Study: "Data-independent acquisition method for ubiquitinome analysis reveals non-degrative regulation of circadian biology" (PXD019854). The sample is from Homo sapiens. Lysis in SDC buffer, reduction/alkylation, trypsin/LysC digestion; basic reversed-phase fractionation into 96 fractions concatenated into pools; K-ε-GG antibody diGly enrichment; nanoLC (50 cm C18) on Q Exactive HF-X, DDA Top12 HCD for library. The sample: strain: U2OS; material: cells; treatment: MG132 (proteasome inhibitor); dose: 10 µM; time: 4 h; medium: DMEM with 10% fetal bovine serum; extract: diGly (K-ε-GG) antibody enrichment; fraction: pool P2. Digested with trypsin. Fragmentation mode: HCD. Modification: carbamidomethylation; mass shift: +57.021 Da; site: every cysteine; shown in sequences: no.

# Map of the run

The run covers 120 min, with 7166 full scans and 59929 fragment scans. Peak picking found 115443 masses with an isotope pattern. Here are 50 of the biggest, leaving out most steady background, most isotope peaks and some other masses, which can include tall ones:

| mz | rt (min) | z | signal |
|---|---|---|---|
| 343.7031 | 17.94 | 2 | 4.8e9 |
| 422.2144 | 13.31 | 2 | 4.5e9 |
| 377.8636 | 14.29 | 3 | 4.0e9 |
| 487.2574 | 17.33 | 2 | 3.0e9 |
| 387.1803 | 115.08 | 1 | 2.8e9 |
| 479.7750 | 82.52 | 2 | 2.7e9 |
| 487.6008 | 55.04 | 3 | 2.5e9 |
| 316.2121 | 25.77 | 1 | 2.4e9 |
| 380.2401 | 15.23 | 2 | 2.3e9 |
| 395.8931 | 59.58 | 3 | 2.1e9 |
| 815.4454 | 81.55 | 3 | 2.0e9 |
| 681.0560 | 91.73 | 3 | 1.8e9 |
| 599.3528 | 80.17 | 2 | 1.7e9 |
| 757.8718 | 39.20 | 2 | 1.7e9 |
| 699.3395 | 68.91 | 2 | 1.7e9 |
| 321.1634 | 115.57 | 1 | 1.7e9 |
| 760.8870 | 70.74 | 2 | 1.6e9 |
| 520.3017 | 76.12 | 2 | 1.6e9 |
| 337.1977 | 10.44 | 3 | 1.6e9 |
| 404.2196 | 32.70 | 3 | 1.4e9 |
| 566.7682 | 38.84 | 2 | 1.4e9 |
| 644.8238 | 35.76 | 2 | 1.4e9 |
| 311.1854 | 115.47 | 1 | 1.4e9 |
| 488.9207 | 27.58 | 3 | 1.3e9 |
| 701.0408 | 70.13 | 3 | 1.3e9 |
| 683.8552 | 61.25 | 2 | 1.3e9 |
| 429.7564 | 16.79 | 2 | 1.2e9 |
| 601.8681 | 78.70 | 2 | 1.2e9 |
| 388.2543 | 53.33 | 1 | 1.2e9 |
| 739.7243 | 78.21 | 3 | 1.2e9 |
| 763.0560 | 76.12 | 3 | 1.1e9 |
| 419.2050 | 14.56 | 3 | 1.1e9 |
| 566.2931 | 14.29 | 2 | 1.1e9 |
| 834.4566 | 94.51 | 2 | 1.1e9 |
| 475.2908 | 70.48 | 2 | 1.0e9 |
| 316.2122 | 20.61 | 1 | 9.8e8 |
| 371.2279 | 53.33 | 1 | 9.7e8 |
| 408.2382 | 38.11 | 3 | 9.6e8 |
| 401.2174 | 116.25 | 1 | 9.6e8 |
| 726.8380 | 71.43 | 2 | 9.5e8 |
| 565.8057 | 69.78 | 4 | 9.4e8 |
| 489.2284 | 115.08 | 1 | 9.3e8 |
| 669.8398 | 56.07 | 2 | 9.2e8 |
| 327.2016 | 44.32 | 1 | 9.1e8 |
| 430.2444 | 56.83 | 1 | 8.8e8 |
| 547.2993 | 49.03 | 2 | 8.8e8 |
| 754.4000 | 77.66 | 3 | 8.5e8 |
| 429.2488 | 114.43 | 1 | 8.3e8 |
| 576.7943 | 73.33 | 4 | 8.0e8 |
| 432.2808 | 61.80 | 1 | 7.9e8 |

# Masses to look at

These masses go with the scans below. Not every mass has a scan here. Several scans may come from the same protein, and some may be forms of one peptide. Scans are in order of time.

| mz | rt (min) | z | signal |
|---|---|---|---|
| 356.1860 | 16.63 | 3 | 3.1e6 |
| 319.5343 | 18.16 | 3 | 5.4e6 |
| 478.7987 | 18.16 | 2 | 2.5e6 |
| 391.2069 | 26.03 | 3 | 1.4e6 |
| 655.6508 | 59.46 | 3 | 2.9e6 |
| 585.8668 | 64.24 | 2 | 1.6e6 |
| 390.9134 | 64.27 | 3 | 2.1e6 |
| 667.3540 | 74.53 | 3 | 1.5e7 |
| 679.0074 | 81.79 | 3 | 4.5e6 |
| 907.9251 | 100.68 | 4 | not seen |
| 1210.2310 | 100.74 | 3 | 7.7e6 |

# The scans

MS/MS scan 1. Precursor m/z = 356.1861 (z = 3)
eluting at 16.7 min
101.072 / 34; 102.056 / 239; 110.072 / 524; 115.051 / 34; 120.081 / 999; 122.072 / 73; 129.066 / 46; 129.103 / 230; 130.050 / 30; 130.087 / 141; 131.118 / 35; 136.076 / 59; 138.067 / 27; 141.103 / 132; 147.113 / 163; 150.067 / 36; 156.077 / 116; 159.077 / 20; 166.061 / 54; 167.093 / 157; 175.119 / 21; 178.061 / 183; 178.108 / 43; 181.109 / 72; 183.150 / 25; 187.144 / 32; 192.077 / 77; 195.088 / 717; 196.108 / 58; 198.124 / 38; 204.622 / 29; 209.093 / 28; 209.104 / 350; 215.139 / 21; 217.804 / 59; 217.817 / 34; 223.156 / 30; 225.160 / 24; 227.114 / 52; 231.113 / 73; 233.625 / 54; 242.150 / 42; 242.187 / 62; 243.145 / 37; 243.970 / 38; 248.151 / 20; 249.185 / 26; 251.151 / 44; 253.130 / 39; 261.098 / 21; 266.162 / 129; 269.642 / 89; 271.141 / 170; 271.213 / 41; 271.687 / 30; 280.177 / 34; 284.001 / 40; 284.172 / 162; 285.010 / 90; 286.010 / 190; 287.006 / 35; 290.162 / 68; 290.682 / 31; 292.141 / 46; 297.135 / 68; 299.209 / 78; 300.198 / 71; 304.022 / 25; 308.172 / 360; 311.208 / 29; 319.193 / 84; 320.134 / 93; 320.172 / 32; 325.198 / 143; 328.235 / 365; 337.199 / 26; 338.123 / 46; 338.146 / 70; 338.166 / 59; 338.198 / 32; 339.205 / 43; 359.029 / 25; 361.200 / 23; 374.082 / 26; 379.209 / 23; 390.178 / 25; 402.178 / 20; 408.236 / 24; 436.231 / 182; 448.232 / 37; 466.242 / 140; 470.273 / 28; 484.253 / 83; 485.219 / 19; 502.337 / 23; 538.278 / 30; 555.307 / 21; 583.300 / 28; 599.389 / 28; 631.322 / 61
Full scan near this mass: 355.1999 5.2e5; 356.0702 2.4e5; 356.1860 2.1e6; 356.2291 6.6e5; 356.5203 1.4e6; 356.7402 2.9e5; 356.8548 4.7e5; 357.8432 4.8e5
Likeliest peptide: GHIQFEAHK (near certain)
Source protein: Histone-lysine N-methyltransferase, H3 lysine-36 specific (NSD1, Q96L73)
Assignments: imm(Q) = 101.072, imm(E) = 102.056, imm(H) = 110.072, imm(F) = 120.081, y1-H2O = 129.103, y1-NH3 = 130.087, y1 = 147.113, a2 = 167.093, y3²⁺ = 178.108, AH-CO internal = 181.109, b2 = 195.088, AH internal = 209.104, HI-CO internal = 223.156, y4-H2O²⁺ = 233.625, IQ internal = 242.150, HI internal = 251.151, y2-H2O = 266.162, a3 = 280.177, y2 = 284.172, b3-H2O = 290.162, b3 = 308.172, EAH-H2O internal = 320.134, y3-H2O = 337.199, EAH internal = 338.146, HIQ internal = 379.209, a4 = 408.236, b4 = 436.231, y4-H2O = 466.242, y4 = 484.253, FEAH internal = 485.219, a5 = 555.307, b5 = 583.300, y5 = 631.322

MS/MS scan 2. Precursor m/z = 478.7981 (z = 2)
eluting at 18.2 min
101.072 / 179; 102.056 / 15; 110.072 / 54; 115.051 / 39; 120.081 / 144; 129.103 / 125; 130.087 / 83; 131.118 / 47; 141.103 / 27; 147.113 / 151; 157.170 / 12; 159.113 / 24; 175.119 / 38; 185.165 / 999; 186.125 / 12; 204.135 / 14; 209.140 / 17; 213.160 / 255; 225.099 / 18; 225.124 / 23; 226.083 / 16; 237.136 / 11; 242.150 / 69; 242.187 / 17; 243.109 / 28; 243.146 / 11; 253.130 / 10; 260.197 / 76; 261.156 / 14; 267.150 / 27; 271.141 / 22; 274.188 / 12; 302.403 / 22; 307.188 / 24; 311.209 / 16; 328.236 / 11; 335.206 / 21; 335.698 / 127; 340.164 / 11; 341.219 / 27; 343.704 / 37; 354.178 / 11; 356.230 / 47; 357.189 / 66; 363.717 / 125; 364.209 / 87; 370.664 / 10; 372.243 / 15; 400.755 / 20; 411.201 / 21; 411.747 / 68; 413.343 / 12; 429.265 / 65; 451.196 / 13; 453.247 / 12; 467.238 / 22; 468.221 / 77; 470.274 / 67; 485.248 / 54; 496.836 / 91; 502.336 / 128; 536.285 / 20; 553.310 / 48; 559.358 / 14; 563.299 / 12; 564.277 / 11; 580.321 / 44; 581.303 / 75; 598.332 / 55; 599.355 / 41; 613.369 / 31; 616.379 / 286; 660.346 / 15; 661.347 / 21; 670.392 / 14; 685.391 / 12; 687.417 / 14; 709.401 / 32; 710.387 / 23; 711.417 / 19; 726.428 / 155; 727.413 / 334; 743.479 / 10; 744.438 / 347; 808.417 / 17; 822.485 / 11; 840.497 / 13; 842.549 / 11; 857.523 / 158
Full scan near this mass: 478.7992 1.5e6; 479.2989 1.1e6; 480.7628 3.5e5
Likeliest peptide: VLQNK[+114.0429]LK (near certain)
Source protein: Calpain-7 (CAPN7, Q9Y6W3)
Assignments: imm(Q) = 101.072, y1-H2O = 129.103, y1-NH3 = 130.087, y1 = 147.113, a2 = 185.165, b2 = 213.160, LQ internal = 242.150, y2-H2O = 242.187, QN internal = 243.109, y2 = 260.197, K[+114.0429]L-CO internal = 328.236, b3 = 341.219, K[+114.0429]L internal = 356.230, NK[+114.0429] internal = 357.189, y5-NH3²⁺ = 364.209, y6²⁺ = 429.265, NK[+114.0429]L internal = 470.274, QNK[+114.0429] internal = 485.248, y3 = 502.336, LQNK[+114.0429] internal = 598.332, y4-NH3 = 599.355, y4 = 616.379, y5-NH3 = 727.413, y5 = 744.438, y6-NH3 = 840.497, y6 = 857.523

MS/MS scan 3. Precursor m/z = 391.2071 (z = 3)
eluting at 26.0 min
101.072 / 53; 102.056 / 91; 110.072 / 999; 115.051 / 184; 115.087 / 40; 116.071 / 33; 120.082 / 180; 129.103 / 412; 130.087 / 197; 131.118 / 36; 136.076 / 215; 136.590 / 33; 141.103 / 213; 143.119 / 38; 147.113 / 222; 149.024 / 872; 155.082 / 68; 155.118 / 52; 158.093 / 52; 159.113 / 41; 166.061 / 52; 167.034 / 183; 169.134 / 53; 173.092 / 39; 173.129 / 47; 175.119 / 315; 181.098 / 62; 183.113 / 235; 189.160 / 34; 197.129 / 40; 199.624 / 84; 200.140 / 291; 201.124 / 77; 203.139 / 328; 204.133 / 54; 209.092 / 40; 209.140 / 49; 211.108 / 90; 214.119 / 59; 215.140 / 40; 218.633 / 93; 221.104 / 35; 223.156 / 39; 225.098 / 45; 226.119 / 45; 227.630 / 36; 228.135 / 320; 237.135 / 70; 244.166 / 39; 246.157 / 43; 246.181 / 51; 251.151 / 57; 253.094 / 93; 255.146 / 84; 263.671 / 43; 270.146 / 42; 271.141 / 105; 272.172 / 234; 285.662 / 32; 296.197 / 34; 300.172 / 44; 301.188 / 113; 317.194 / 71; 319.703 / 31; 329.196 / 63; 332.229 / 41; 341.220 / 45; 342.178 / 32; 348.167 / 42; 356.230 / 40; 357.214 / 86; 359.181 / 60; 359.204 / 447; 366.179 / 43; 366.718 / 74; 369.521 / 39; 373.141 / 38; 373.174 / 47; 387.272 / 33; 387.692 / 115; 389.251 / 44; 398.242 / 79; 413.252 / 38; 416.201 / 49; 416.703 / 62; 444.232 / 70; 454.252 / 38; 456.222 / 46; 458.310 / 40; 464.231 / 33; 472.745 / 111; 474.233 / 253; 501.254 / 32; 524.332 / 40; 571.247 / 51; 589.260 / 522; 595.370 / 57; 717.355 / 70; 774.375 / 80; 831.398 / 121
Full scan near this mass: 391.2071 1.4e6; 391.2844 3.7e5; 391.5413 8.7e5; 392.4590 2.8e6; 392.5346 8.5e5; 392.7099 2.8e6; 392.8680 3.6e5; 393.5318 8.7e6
Likeliest peptide: INLK[+114.0429]DDSPR (near certain)
Source protein: Bridge-like lipid transfer protein family member 3B (BLTP3B, A0JNW5)
Assignments: y2²⁺ = 136.590, y1-NH3 = 158.093, y1 = 175.119, a2 = 200.140, b2-NH3 = 211.108, b2 = 228.135, y2-NH3 = 255.146, y2 = 272.172, b3 = 341.220, y3-NH3 = 342.178, y3 = 359.204, y6²⁺ = 416.201, y4-H2O = 456.222, y7-NH3²⁺ = 464.231, y7²⁺ = 472.745, y4 = 474.233, y5-H2O = 571.247, y5 = 589.260, y6 = 831.398

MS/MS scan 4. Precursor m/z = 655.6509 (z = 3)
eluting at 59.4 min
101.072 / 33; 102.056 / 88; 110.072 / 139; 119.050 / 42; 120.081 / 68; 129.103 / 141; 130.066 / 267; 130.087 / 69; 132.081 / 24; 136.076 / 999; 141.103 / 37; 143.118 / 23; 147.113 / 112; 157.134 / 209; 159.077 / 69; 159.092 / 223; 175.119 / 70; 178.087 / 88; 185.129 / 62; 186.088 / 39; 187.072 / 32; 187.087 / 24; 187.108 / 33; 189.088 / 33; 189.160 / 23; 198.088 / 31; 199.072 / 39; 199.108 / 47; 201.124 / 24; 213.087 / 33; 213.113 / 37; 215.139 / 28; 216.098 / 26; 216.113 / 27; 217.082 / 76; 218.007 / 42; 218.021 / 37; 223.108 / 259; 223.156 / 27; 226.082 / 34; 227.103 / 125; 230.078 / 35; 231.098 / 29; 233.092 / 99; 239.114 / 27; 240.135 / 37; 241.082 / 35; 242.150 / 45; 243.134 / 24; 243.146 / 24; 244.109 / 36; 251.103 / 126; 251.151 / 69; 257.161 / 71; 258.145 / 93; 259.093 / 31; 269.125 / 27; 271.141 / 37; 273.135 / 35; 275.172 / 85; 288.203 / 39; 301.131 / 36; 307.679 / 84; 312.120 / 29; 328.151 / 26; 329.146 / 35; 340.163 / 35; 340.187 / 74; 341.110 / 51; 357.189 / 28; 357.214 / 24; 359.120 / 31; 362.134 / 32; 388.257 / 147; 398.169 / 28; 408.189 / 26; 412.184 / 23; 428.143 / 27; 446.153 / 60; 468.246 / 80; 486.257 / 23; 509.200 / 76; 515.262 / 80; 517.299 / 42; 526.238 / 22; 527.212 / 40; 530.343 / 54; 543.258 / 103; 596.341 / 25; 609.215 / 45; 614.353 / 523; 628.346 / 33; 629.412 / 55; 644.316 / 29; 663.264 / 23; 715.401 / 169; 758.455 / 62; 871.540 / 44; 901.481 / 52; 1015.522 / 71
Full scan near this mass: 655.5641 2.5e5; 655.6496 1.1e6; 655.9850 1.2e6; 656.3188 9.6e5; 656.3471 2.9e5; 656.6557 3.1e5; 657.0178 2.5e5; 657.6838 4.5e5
Likeliest peptide: YSENDVK[+114.0429]NWTPELQK (near certain)
Source protein: Calpain-7 (CAPN7, Q9Y6W3)
Assignments: imm(Q) = 101.072, imm(E) = 102.056, y1-H2O = 129.103, y1-NH3 = 130.087, imm(Y) = 136.076, y1 = 147.113, imm(W) = 159.092, SE-CO internal = 189.088, SE-H2O internal = 199.072, TP internal = 199.108, EL-CO internal = 215.139, SE internal = 217.082, a2 = 223.108, PE internal = 227.103, ND internal = 230.078, b2-H2O = 233.092, LQ internal = 242.150, EL internal = 243.134, b2 = 251.103, y2-H2O = 257.161, y2-NH3 = 258.145, NW-CO internal = 273.135, y2 = 275.172, NW internal = 301.131, y5²⁺ = 307.679, TPE internal = 328.151, NDV internal = 329.146, PEL internal = 340.187, END-H2O internal = 341.110, K[+114.0429]N internal = 357.189, END internal = 359.120, b3-H2O = 362.134, y3 = 388.257, SEND internal = 446.153, PELQ internal = 468.246, y4 = 517.299, y5-H2O = 596.341, b5 = 609.215, y5 = 614.353, K[+114.0429]NWT internal = 644.316, y6 = 715.401, y7 = 901.481, y8 = 1015.522

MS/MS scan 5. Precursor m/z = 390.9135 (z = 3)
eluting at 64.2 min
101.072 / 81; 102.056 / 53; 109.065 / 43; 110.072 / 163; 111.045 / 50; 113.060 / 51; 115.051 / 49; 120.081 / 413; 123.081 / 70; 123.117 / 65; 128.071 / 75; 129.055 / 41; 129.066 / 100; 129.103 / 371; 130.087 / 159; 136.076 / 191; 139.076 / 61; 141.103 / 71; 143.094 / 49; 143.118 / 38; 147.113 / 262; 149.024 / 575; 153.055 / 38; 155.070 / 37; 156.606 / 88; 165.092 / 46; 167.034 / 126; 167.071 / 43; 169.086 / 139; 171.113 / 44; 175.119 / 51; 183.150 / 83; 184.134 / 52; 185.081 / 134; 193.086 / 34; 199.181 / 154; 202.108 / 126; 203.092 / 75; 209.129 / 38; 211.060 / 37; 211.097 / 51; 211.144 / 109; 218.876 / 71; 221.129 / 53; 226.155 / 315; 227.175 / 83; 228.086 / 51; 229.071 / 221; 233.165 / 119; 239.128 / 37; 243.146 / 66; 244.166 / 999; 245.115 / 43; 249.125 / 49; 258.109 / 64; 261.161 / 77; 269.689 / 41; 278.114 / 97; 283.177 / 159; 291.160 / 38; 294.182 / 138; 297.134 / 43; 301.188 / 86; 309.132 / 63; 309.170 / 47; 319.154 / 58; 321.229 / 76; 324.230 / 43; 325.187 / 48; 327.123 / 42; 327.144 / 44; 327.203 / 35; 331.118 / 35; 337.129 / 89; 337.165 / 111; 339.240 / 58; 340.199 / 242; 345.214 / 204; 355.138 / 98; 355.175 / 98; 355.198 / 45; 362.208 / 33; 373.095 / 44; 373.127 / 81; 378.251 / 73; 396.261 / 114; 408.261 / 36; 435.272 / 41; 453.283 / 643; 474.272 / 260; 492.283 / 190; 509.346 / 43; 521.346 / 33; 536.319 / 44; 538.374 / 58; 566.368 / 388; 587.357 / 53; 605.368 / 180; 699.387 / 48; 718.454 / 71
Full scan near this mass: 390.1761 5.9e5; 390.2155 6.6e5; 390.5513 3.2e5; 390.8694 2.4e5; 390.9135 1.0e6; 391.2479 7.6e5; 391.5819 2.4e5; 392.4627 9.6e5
Likeliest peptide: K[+114.0429]PLIIFTPK (near certain)
Source protein: 2-oxoglutarate dehydrogenase complex component E1 (OGDH, Q02218) (or a close relative)
Assignments: imm(F) = 120.081, y1-H2O = 129.103, y1-NH3 = 130.087, y1 = 147.113, y2-H2O = 226.155, y2 = 244.166, y5-H2O²⁺ = 294.182, PLI internal = 324.230, y3-H2O = 327.203, b2 = 340.199, y3 = 345.214, IFT internal = 362.208, b3-H2O = 435.272, b3 = 453.283, y4-H2O = 474.272, y4 = 492.283, a4 = 538.374, b4 = 566.368, y5-H2O = 587.357, y5 = 605.368, y6 = 718.454

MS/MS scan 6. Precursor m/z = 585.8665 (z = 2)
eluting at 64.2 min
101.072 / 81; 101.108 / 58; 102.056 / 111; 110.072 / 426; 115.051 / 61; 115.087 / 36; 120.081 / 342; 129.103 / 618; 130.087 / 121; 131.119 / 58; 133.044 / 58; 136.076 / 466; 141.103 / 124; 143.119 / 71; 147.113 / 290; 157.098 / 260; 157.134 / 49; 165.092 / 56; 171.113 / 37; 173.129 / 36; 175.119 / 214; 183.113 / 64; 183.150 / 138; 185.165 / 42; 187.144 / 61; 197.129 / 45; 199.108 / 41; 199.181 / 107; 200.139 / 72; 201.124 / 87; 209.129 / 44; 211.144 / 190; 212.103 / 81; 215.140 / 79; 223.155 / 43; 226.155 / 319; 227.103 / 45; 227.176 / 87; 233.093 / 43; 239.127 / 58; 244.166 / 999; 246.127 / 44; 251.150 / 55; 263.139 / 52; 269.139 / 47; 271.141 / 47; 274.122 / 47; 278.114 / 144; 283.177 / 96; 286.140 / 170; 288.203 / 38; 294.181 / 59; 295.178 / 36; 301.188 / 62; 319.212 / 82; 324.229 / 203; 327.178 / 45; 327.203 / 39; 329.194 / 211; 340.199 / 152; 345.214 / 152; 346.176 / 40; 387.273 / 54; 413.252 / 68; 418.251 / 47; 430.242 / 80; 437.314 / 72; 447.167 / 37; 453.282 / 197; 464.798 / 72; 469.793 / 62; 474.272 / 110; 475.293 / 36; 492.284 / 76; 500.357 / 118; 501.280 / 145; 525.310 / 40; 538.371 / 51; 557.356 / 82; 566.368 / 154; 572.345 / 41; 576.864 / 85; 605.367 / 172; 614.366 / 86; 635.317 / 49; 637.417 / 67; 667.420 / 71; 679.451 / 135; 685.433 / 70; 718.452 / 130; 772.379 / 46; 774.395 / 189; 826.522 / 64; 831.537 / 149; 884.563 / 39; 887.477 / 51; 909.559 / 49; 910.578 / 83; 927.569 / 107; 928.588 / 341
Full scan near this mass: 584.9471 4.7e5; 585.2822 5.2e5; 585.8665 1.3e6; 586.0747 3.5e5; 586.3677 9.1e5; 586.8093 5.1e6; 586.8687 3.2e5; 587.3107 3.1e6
Same neutral mass as scan 5, in a different charge state and at about the same time. The peaks in common include that scan's b3, b4, y1, y2, y3, y4, y5 and y6.
Likeliest peptide: K[+114.0429]PLIIFTPK (near certain)
Source protein: 2-oxoglutarate dehydrogenase complex component E1 (OGDH, Q02218) (or a close relative)
Assignments: imm(K) = 101.108, imm(F) = 120.081, y1-H2O = 129.103, y1-NH3 = 130.087, y1 = 147.113, y2-H2O = 226.155, y2 = 244.166, y5-H2O²⁺ = 294.181, PLI internal = 324.229, y3-H2O = 327.203, b2 = 340.199, y3 = 345.214, FTP internal = 346.176, PLII internal = 437.314, b3 = 453.282, y8²⁺ = 464.798, y4-H2O = 474.272, IIFT internal = 475.293, y4 = 492.284, a4 = 538.371, b4 = 566.368, prec-H2O²⁺ = 576.864, y5 = 605.367, b5 = 679.451, PLIIFT internal = 685.433, y6 = 718.452, b6 = 826.522, y7 = 831.537, b7-H2O = 909.559, y8-H2O = 910.578, b7 = 927.569, y8 = 928.588
Further peaks fit a co-eluting peptide: GVEICIATPGR (2+), giving b2 = 157.098, y1 = 175.119, b3 = 286.140, y3 = 329.194, y4 = 430.242, y5 = 501.280, y6 = 614.366, y7 = 774.395, y8 = 887.477

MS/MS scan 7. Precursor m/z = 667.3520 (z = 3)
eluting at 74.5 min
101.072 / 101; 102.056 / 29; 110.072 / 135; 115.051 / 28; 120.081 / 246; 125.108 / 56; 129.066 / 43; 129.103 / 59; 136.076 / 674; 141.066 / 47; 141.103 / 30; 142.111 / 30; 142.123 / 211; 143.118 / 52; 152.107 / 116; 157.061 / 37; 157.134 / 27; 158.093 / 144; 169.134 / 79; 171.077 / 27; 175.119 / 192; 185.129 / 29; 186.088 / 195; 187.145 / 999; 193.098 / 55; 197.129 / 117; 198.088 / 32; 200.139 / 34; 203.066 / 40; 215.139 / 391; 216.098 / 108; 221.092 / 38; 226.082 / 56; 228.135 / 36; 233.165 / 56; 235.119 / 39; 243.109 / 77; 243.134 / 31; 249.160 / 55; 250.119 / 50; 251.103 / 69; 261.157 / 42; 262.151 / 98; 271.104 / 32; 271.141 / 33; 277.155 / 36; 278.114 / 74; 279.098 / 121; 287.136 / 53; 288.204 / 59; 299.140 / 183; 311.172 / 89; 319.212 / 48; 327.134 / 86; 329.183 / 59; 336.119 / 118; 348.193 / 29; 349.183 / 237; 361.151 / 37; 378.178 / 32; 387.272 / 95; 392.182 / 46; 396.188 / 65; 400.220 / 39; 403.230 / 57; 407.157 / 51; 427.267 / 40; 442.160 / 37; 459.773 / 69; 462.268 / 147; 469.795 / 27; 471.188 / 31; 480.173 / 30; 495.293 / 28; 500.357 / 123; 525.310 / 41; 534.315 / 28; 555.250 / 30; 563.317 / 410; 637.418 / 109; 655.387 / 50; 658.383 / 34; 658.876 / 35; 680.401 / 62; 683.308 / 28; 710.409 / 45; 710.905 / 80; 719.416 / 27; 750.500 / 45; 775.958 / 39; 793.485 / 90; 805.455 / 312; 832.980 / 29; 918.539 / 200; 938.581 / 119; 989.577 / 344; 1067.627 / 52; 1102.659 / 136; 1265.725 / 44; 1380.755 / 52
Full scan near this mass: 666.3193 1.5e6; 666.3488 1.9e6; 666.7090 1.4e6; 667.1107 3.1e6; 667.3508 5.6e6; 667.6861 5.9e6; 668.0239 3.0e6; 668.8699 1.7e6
Likeliest peptide: LTNAGYDYLALK[+114.0429]TLSSR (near certain)
Source protein: Serine/threonine-protein kinase RIO2 (RIOK2, Q9BVS4)
Assignments: AG-CO internal = 101.072, AG internal = 129.066, imm(Y) = 136.076, LA-CO internal = 157.134, y1-NH3 = 158.093, y1 = 175.119, LA internal = 185.129, NA internal = 186.088, a2 = 187.145, GY-CO internal = 193.098, b2-H2O = 197.129, TN-H2O internal = 198.088, b2 = 215.139, TN internal = 216.098, GY internal = 221.092, NAG internal = 243.109, YL-CO internal = 249.160, YD-CO internal = 251.103, y2 = 262.151, YL internal = 277.155, YD internal = 279.098, TNA internal = 287.136, b3-H2O = 311.172, b3 = 329.183, GYD internal = 336.119, YLA internal = 348.193, y3 = 349.183, DYL internal = 392.182, b4 = 400.220, y6²⁺ = 403.230, AGYD internal = 407.157, ALK[+114.0429] internal = 427.267, YDY internal = 442.160, y7²⁺ = 459.773, y4 = 462.268, y8²⁺ = 495.293, YDYL internal = 555.250, y5 = 563.317, y6 = 805.455, y7 = 918.539, y8 = 989.577, y9 = 1102.659, y10 = 1265.725, y11 = 1380.755

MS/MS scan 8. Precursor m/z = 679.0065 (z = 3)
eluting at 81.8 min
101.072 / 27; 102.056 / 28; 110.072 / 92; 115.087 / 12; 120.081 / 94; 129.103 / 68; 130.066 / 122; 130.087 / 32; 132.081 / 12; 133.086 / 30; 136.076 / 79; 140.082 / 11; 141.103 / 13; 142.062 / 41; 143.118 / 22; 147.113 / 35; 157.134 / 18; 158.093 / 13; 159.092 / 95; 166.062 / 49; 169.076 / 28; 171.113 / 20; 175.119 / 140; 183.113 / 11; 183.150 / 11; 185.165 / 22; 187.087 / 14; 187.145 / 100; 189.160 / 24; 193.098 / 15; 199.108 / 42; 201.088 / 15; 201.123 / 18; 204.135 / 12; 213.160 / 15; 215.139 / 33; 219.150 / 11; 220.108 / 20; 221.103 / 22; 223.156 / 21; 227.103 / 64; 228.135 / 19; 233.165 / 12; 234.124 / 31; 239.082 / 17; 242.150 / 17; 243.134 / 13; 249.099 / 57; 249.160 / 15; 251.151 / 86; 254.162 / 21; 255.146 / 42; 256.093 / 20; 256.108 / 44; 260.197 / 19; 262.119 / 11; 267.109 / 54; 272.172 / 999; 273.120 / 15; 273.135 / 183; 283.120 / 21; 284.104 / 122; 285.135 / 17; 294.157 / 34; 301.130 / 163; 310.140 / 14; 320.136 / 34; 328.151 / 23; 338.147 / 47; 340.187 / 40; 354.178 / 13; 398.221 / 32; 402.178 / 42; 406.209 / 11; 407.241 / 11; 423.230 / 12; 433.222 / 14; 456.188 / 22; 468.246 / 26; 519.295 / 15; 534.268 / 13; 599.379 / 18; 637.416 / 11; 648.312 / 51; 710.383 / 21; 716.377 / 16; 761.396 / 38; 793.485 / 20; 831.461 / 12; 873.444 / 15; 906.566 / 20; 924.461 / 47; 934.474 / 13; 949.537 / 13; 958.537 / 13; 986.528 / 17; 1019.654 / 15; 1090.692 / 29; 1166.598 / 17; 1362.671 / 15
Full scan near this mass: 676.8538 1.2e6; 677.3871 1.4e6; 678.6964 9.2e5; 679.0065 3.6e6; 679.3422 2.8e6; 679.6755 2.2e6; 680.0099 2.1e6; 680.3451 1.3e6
Likeliest peptide: NWTPELQK[+114.0429]YLNFDPR (near certain)
Source protein: Calpain-7 (CAPN7, Q9Y6W3)
Assignments: imm(Q) = 101.072, imm(E) = 102.056, imm(F) = 120.081, imm(Y) = 136.076, y1-NH3 = 158.093, imm(W) = 159.092, TP-CO internal = 171.113, y1 = 175.119, TP internal = 199.108, EL-CO internal = 215.139, PE internal = 227.103, LN internal = 228.135, NF-CO internal = 234.124, LQ internal = 242.150, EL internal = 243.134, y2-H2O = 254.162, y2-NH3 = 255.146, NF internal = 262.119, y2 = 272.172, a2 = 273.135, b2-H2O = 283.120, b2-NH3 = 284.104, b2 = 301.130, TPE-H2O internal = 310.140, TPE internal = 328.151, PEL internal = 340.187, b3 = 402.178, K[+114.0429]Y internal = 406.209, PELQ internal = 468.246, K[+114.0429]YL internal = 519.295, y4 = 534.268, y5 = 648.312, PELQK[+114.0429] internal = 710.383, y6 = 761.396, PELQK[+114.0429]Y internal = 873.444, y7 = 924.461, y8 = 1166.598

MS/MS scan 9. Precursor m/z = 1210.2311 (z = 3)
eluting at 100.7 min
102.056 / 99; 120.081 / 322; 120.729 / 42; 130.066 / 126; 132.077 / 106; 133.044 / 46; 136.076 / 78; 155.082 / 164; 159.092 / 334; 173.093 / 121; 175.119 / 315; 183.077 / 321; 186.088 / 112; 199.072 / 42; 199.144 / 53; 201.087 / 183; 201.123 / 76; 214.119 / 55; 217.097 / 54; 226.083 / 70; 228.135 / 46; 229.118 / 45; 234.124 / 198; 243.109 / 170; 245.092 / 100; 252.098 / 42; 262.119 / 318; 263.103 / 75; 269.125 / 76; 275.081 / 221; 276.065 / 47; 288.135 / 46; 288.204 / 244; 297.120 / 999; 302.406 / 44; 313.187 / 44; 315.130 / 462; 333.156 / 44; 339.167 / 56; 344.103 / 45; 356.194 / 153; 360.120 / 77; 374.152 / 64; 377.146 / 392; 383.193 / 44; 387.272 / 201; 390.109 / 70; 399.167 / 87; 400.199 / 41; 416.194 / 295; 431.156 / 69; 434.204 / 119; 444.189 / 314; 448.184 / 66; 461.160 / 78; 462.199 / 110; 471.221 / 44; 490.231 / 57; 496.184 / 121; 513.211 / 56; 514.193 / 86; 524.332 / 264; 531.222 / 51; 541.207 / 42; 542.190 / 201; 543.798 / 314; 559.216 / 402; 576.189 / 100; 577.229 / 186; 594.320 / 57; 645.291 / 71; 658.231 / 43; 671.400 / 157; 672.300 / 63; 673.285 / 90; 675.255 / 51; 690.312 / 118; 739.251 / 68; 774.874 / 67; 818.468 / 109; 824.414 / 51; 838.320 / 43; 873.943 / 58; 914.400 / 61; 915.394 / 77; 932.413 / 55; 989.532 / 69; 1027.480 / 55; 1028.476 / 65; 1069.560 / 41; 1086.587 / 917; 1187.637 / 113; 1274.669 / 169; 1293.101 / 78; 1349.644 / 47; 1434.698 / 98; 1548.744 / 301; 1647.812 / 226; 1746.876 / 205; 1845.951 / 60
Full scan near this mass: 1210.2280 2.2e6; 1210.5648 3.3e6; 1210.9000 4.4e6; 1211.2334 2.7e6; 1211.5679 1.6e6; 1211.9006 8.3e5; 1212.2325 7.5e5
Likeliest peptide: EANFDINQLYDCNWVVVNCSTPGNFFHVLR (near certain)
Source protein: 2-oxoglutarate dehydrogenase complex component E1 (OGDH, Q02218)
Assignments: a1 = 102.056, imm(F) = 120.081, imm(C(cam)) = 133.044, imm(Y) = 136.076, PG internal = 155.082, imm(W) = 159.092, a2 = 173.093, y1 = 175.119, b2-H2O = 183.077, AN internal = 186.088, VV internal = 199.144, b2 = 201.087, DI-CO internal = 201.123, VN internal = 214.119, IN internal = 228.135, DI internal = 229.118, NF-CO internal = 234.124, NQ internal = 243.109, NF internal = 262.119, FD internal = 263.103, PGN internal = 269.125, CN internal = 275.081, DC internal = 276.065, y2 = 288.204, b3-H2O = 297.120, VVN internal = 313.187, b3 = 315.130, ANF internal = 333.156, INQ internal = 356.194, VNC internal = 374.152, NFD internal = 377.146, y3 = 387.272, DCN internal = 390.109, NWV internal = 400.199, PGNF internal = 416.194, a4 = 434.204, b4-H2O = 444.189, ANFD internal = 448.184, CNW internal = 461.160, b4 = 462.199, DINQ internal = 471.221, NFDI internal = 490.231, y4 = 524.332, y9²⁺ = 543.798, b5-H2O = 559.216, DCNW internal = 576.189, b5 = 577.229, y10²⁺ = 594.320, y5 = 671.400, b6-H2O = 672.300, b6-NH3 = 673.285, b6 = 690.312, y13²⁺ = 774.874, y6 = 818.468, y14²⁺ = 824.414, y15²⁺ = 873.943, b8-H2O = 914.400, b8-NH3 = 915.394, b8 = 932.413, y8 = 989.532, b9-H2O = 1027.480, b9-NH3 = 1028.476, y9-NH3 = 1069.560, y9 = 1086.587, y10 = 1187.637, y11 = 1274.669, y12 = 1434.698, y13 = 1548.744, y14 = 1647.812, y15 = 1746.876, y16 = 1845.951

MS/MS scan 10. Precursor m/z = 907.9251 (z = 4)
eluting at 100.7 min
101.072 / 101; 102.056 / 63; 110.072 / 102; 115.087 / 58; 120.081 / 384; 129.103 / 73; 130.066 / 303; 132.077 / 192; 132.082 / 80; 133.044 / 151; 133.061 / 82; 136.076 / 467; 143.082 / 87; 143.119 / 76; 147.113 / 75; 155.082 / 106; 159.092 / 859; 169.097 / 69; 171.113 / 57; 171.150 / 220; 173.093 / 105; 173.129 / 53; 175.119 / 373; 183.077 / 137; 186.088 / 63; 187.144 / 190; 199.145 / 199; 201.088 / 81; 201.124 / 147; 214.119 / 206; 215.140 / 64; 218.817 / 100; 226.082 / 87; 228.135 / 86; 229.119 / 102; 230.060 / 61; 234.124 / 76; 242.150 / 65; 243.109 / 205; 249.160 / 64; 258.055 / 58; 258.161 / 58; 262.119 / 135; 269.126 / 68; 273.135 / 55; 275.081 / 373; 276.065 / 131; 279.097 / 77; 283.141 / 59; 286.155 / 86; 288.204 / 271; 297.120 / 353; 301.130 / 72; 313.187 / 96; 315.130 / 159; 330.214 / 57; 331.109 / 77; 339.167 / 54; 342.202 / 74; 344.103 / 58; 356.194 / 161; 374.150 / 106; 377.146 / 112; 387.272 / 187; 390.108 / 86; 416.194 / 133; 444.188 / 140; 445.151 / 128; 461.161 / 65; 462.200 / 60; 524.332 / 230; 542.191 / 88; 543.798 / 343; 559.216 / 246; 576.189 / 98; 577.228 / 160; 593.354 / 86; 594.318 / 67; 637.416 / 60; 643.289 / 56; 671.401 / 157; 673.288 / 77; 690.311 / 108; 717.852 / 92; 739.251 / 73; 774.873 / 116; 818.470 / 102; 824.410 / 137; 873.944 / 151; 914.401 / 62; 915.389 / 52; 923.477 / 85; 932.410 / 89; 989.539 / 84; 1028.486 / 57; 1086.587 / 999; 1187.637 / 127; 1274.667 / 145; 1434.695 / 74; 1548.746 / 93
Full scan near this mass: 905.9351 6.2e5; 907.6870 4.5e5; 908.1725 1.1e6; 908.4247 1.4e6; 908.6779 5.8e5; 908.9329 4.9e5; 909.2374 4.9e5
Same neutral mass as scan 9, at another charge and at about the same time. Shared peaks include that scan's y10, y10²⁺, y11, y12, y13, y13²⁺, y14²⁺ and y15²⁺.
Likeliest peptide: EANFDINQLYDCNWVVVNCSTPGNFFHVLR (near certain)
Source protein: 2-oxoglutarate dehydrogenase complex component E1 (OGDH, Q02218)
Assignments: imm(Q) = 101.072, a1 = 102.056, imm(H) = 110.072, imm(F) = 120.081, imm(C(cam)) = 133.044, imm(Y) = 136.076, PG internal = 155.082, imm(W) = 159.092, VV-CO internal = 171.150, a2 = 173.093, y1 = 175.119, b2-H2O = 183.077, AN internal = 186.088, VV internal = 199.145, b2 = 201.088, DI-CO internal = 201.124, VN internal = 214.119, IN internal = 228.135, DI internal = 229.119, NF-CO internal = 234.124, QL internal = 242.150, NQ internal = 243.109, WV-CO internal = 258.161, NF internal = 262.119, PGN internal = 269.126, NW-CO internal = 273.135, CN internal = 275.081, DC internal = 276.065, YD internal = 279.097, WV internal = 286.155, y2 = 288.204, b3-H2O = 297.120, NW internal = 301.130, VVN internal = 313.187, b3 = 315.130, INQ internal = 356.194, VNC internal = 374.150, NFD internal = 377.146, y3 = 387.272, DCN internal = 390.108, PGNF internal = 416.194, b4-H2O = 444.188, CNW internal = 461.161, b4 = 462.200, y4 = 524.332, y9²⁺ = 543.798, b5-H2O = 559.216, DCNW internal = 576.189, b5 = 577.228, y10²⁺ = 594.318, y5 = 671.401, b6-NH3 = 673.288, b6 = 690.311, y12²⁺ = 717.852, y13²⁺ = 774.873, y6 = 818.470, y14²⁺ = 824.410, y15²⁺ = 873.944, b8-H2O = 914.401, b8-NH3 = 915.389, y16²⁺ = 923.477, b8 = 932.410, y8 = 989.539, y9 = 1086.587, y10 = 1187.637, y11 = 1274.667, y12 = 1434.695, y13 = 1548.746

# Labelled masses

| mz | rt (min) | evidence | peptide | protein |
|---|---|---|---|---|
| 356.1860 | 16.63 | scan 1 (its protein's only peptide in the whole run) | GHIQFEAHK | NSD1 (rests on one peptide) |
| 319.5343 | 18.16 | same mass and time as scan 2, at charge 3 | VLQNK[+114.0429]LK | CAPN7 |
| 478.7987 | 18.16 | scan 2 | VLQNK[+114.0429]LK | CAPN7 |
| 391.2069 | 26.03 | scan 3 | INLK[+114.0429]DDSPR | BLTP3B |
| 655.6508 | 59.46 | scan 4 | YSENDVK[+114.0429]NWTPELQK | CAPN7 |
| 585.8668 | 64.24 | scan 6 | K[+114.0429]PLIIFTPK | OGDH (or a close relative) |
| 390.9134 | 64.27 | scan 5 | K[+114.0429]PLIIFTPK | OGDH (or a close relative) |
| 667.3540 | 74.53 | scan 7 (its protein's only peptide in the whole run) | LTNAGYDYLALK[+114.0429]TLSSR | RIOK2 (rests on one peptide) |
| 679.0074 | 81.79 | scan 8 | NWTPELQK[+114.0429]YLNFDPR | CAPN7 |
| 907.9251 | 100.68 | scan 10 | EANFDINQLYDCNWVVVNCSTPGNFFHVLR | OGDH |
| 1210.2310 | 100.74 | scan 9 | EANFDINQLYDCNWVVVNCSTPGNFFHVLR | OGDH |

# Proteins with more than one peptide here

- Scans 2, 4 and 8: 3 peptides of Calpain-7 (CAPN7, Q9Y6W3). These scans cover residues 131-137 and 489-510 of its 813 residues.
- Scans 5, 6, 9 and 10: 2 peptides of 2-oxoglutarate dehydrogenase complex component E1 (OGDH, Q02218). These scans cover residues 814-843 and 852-860 of its 1023 residues. 1 of the peptides could also come from a close relative.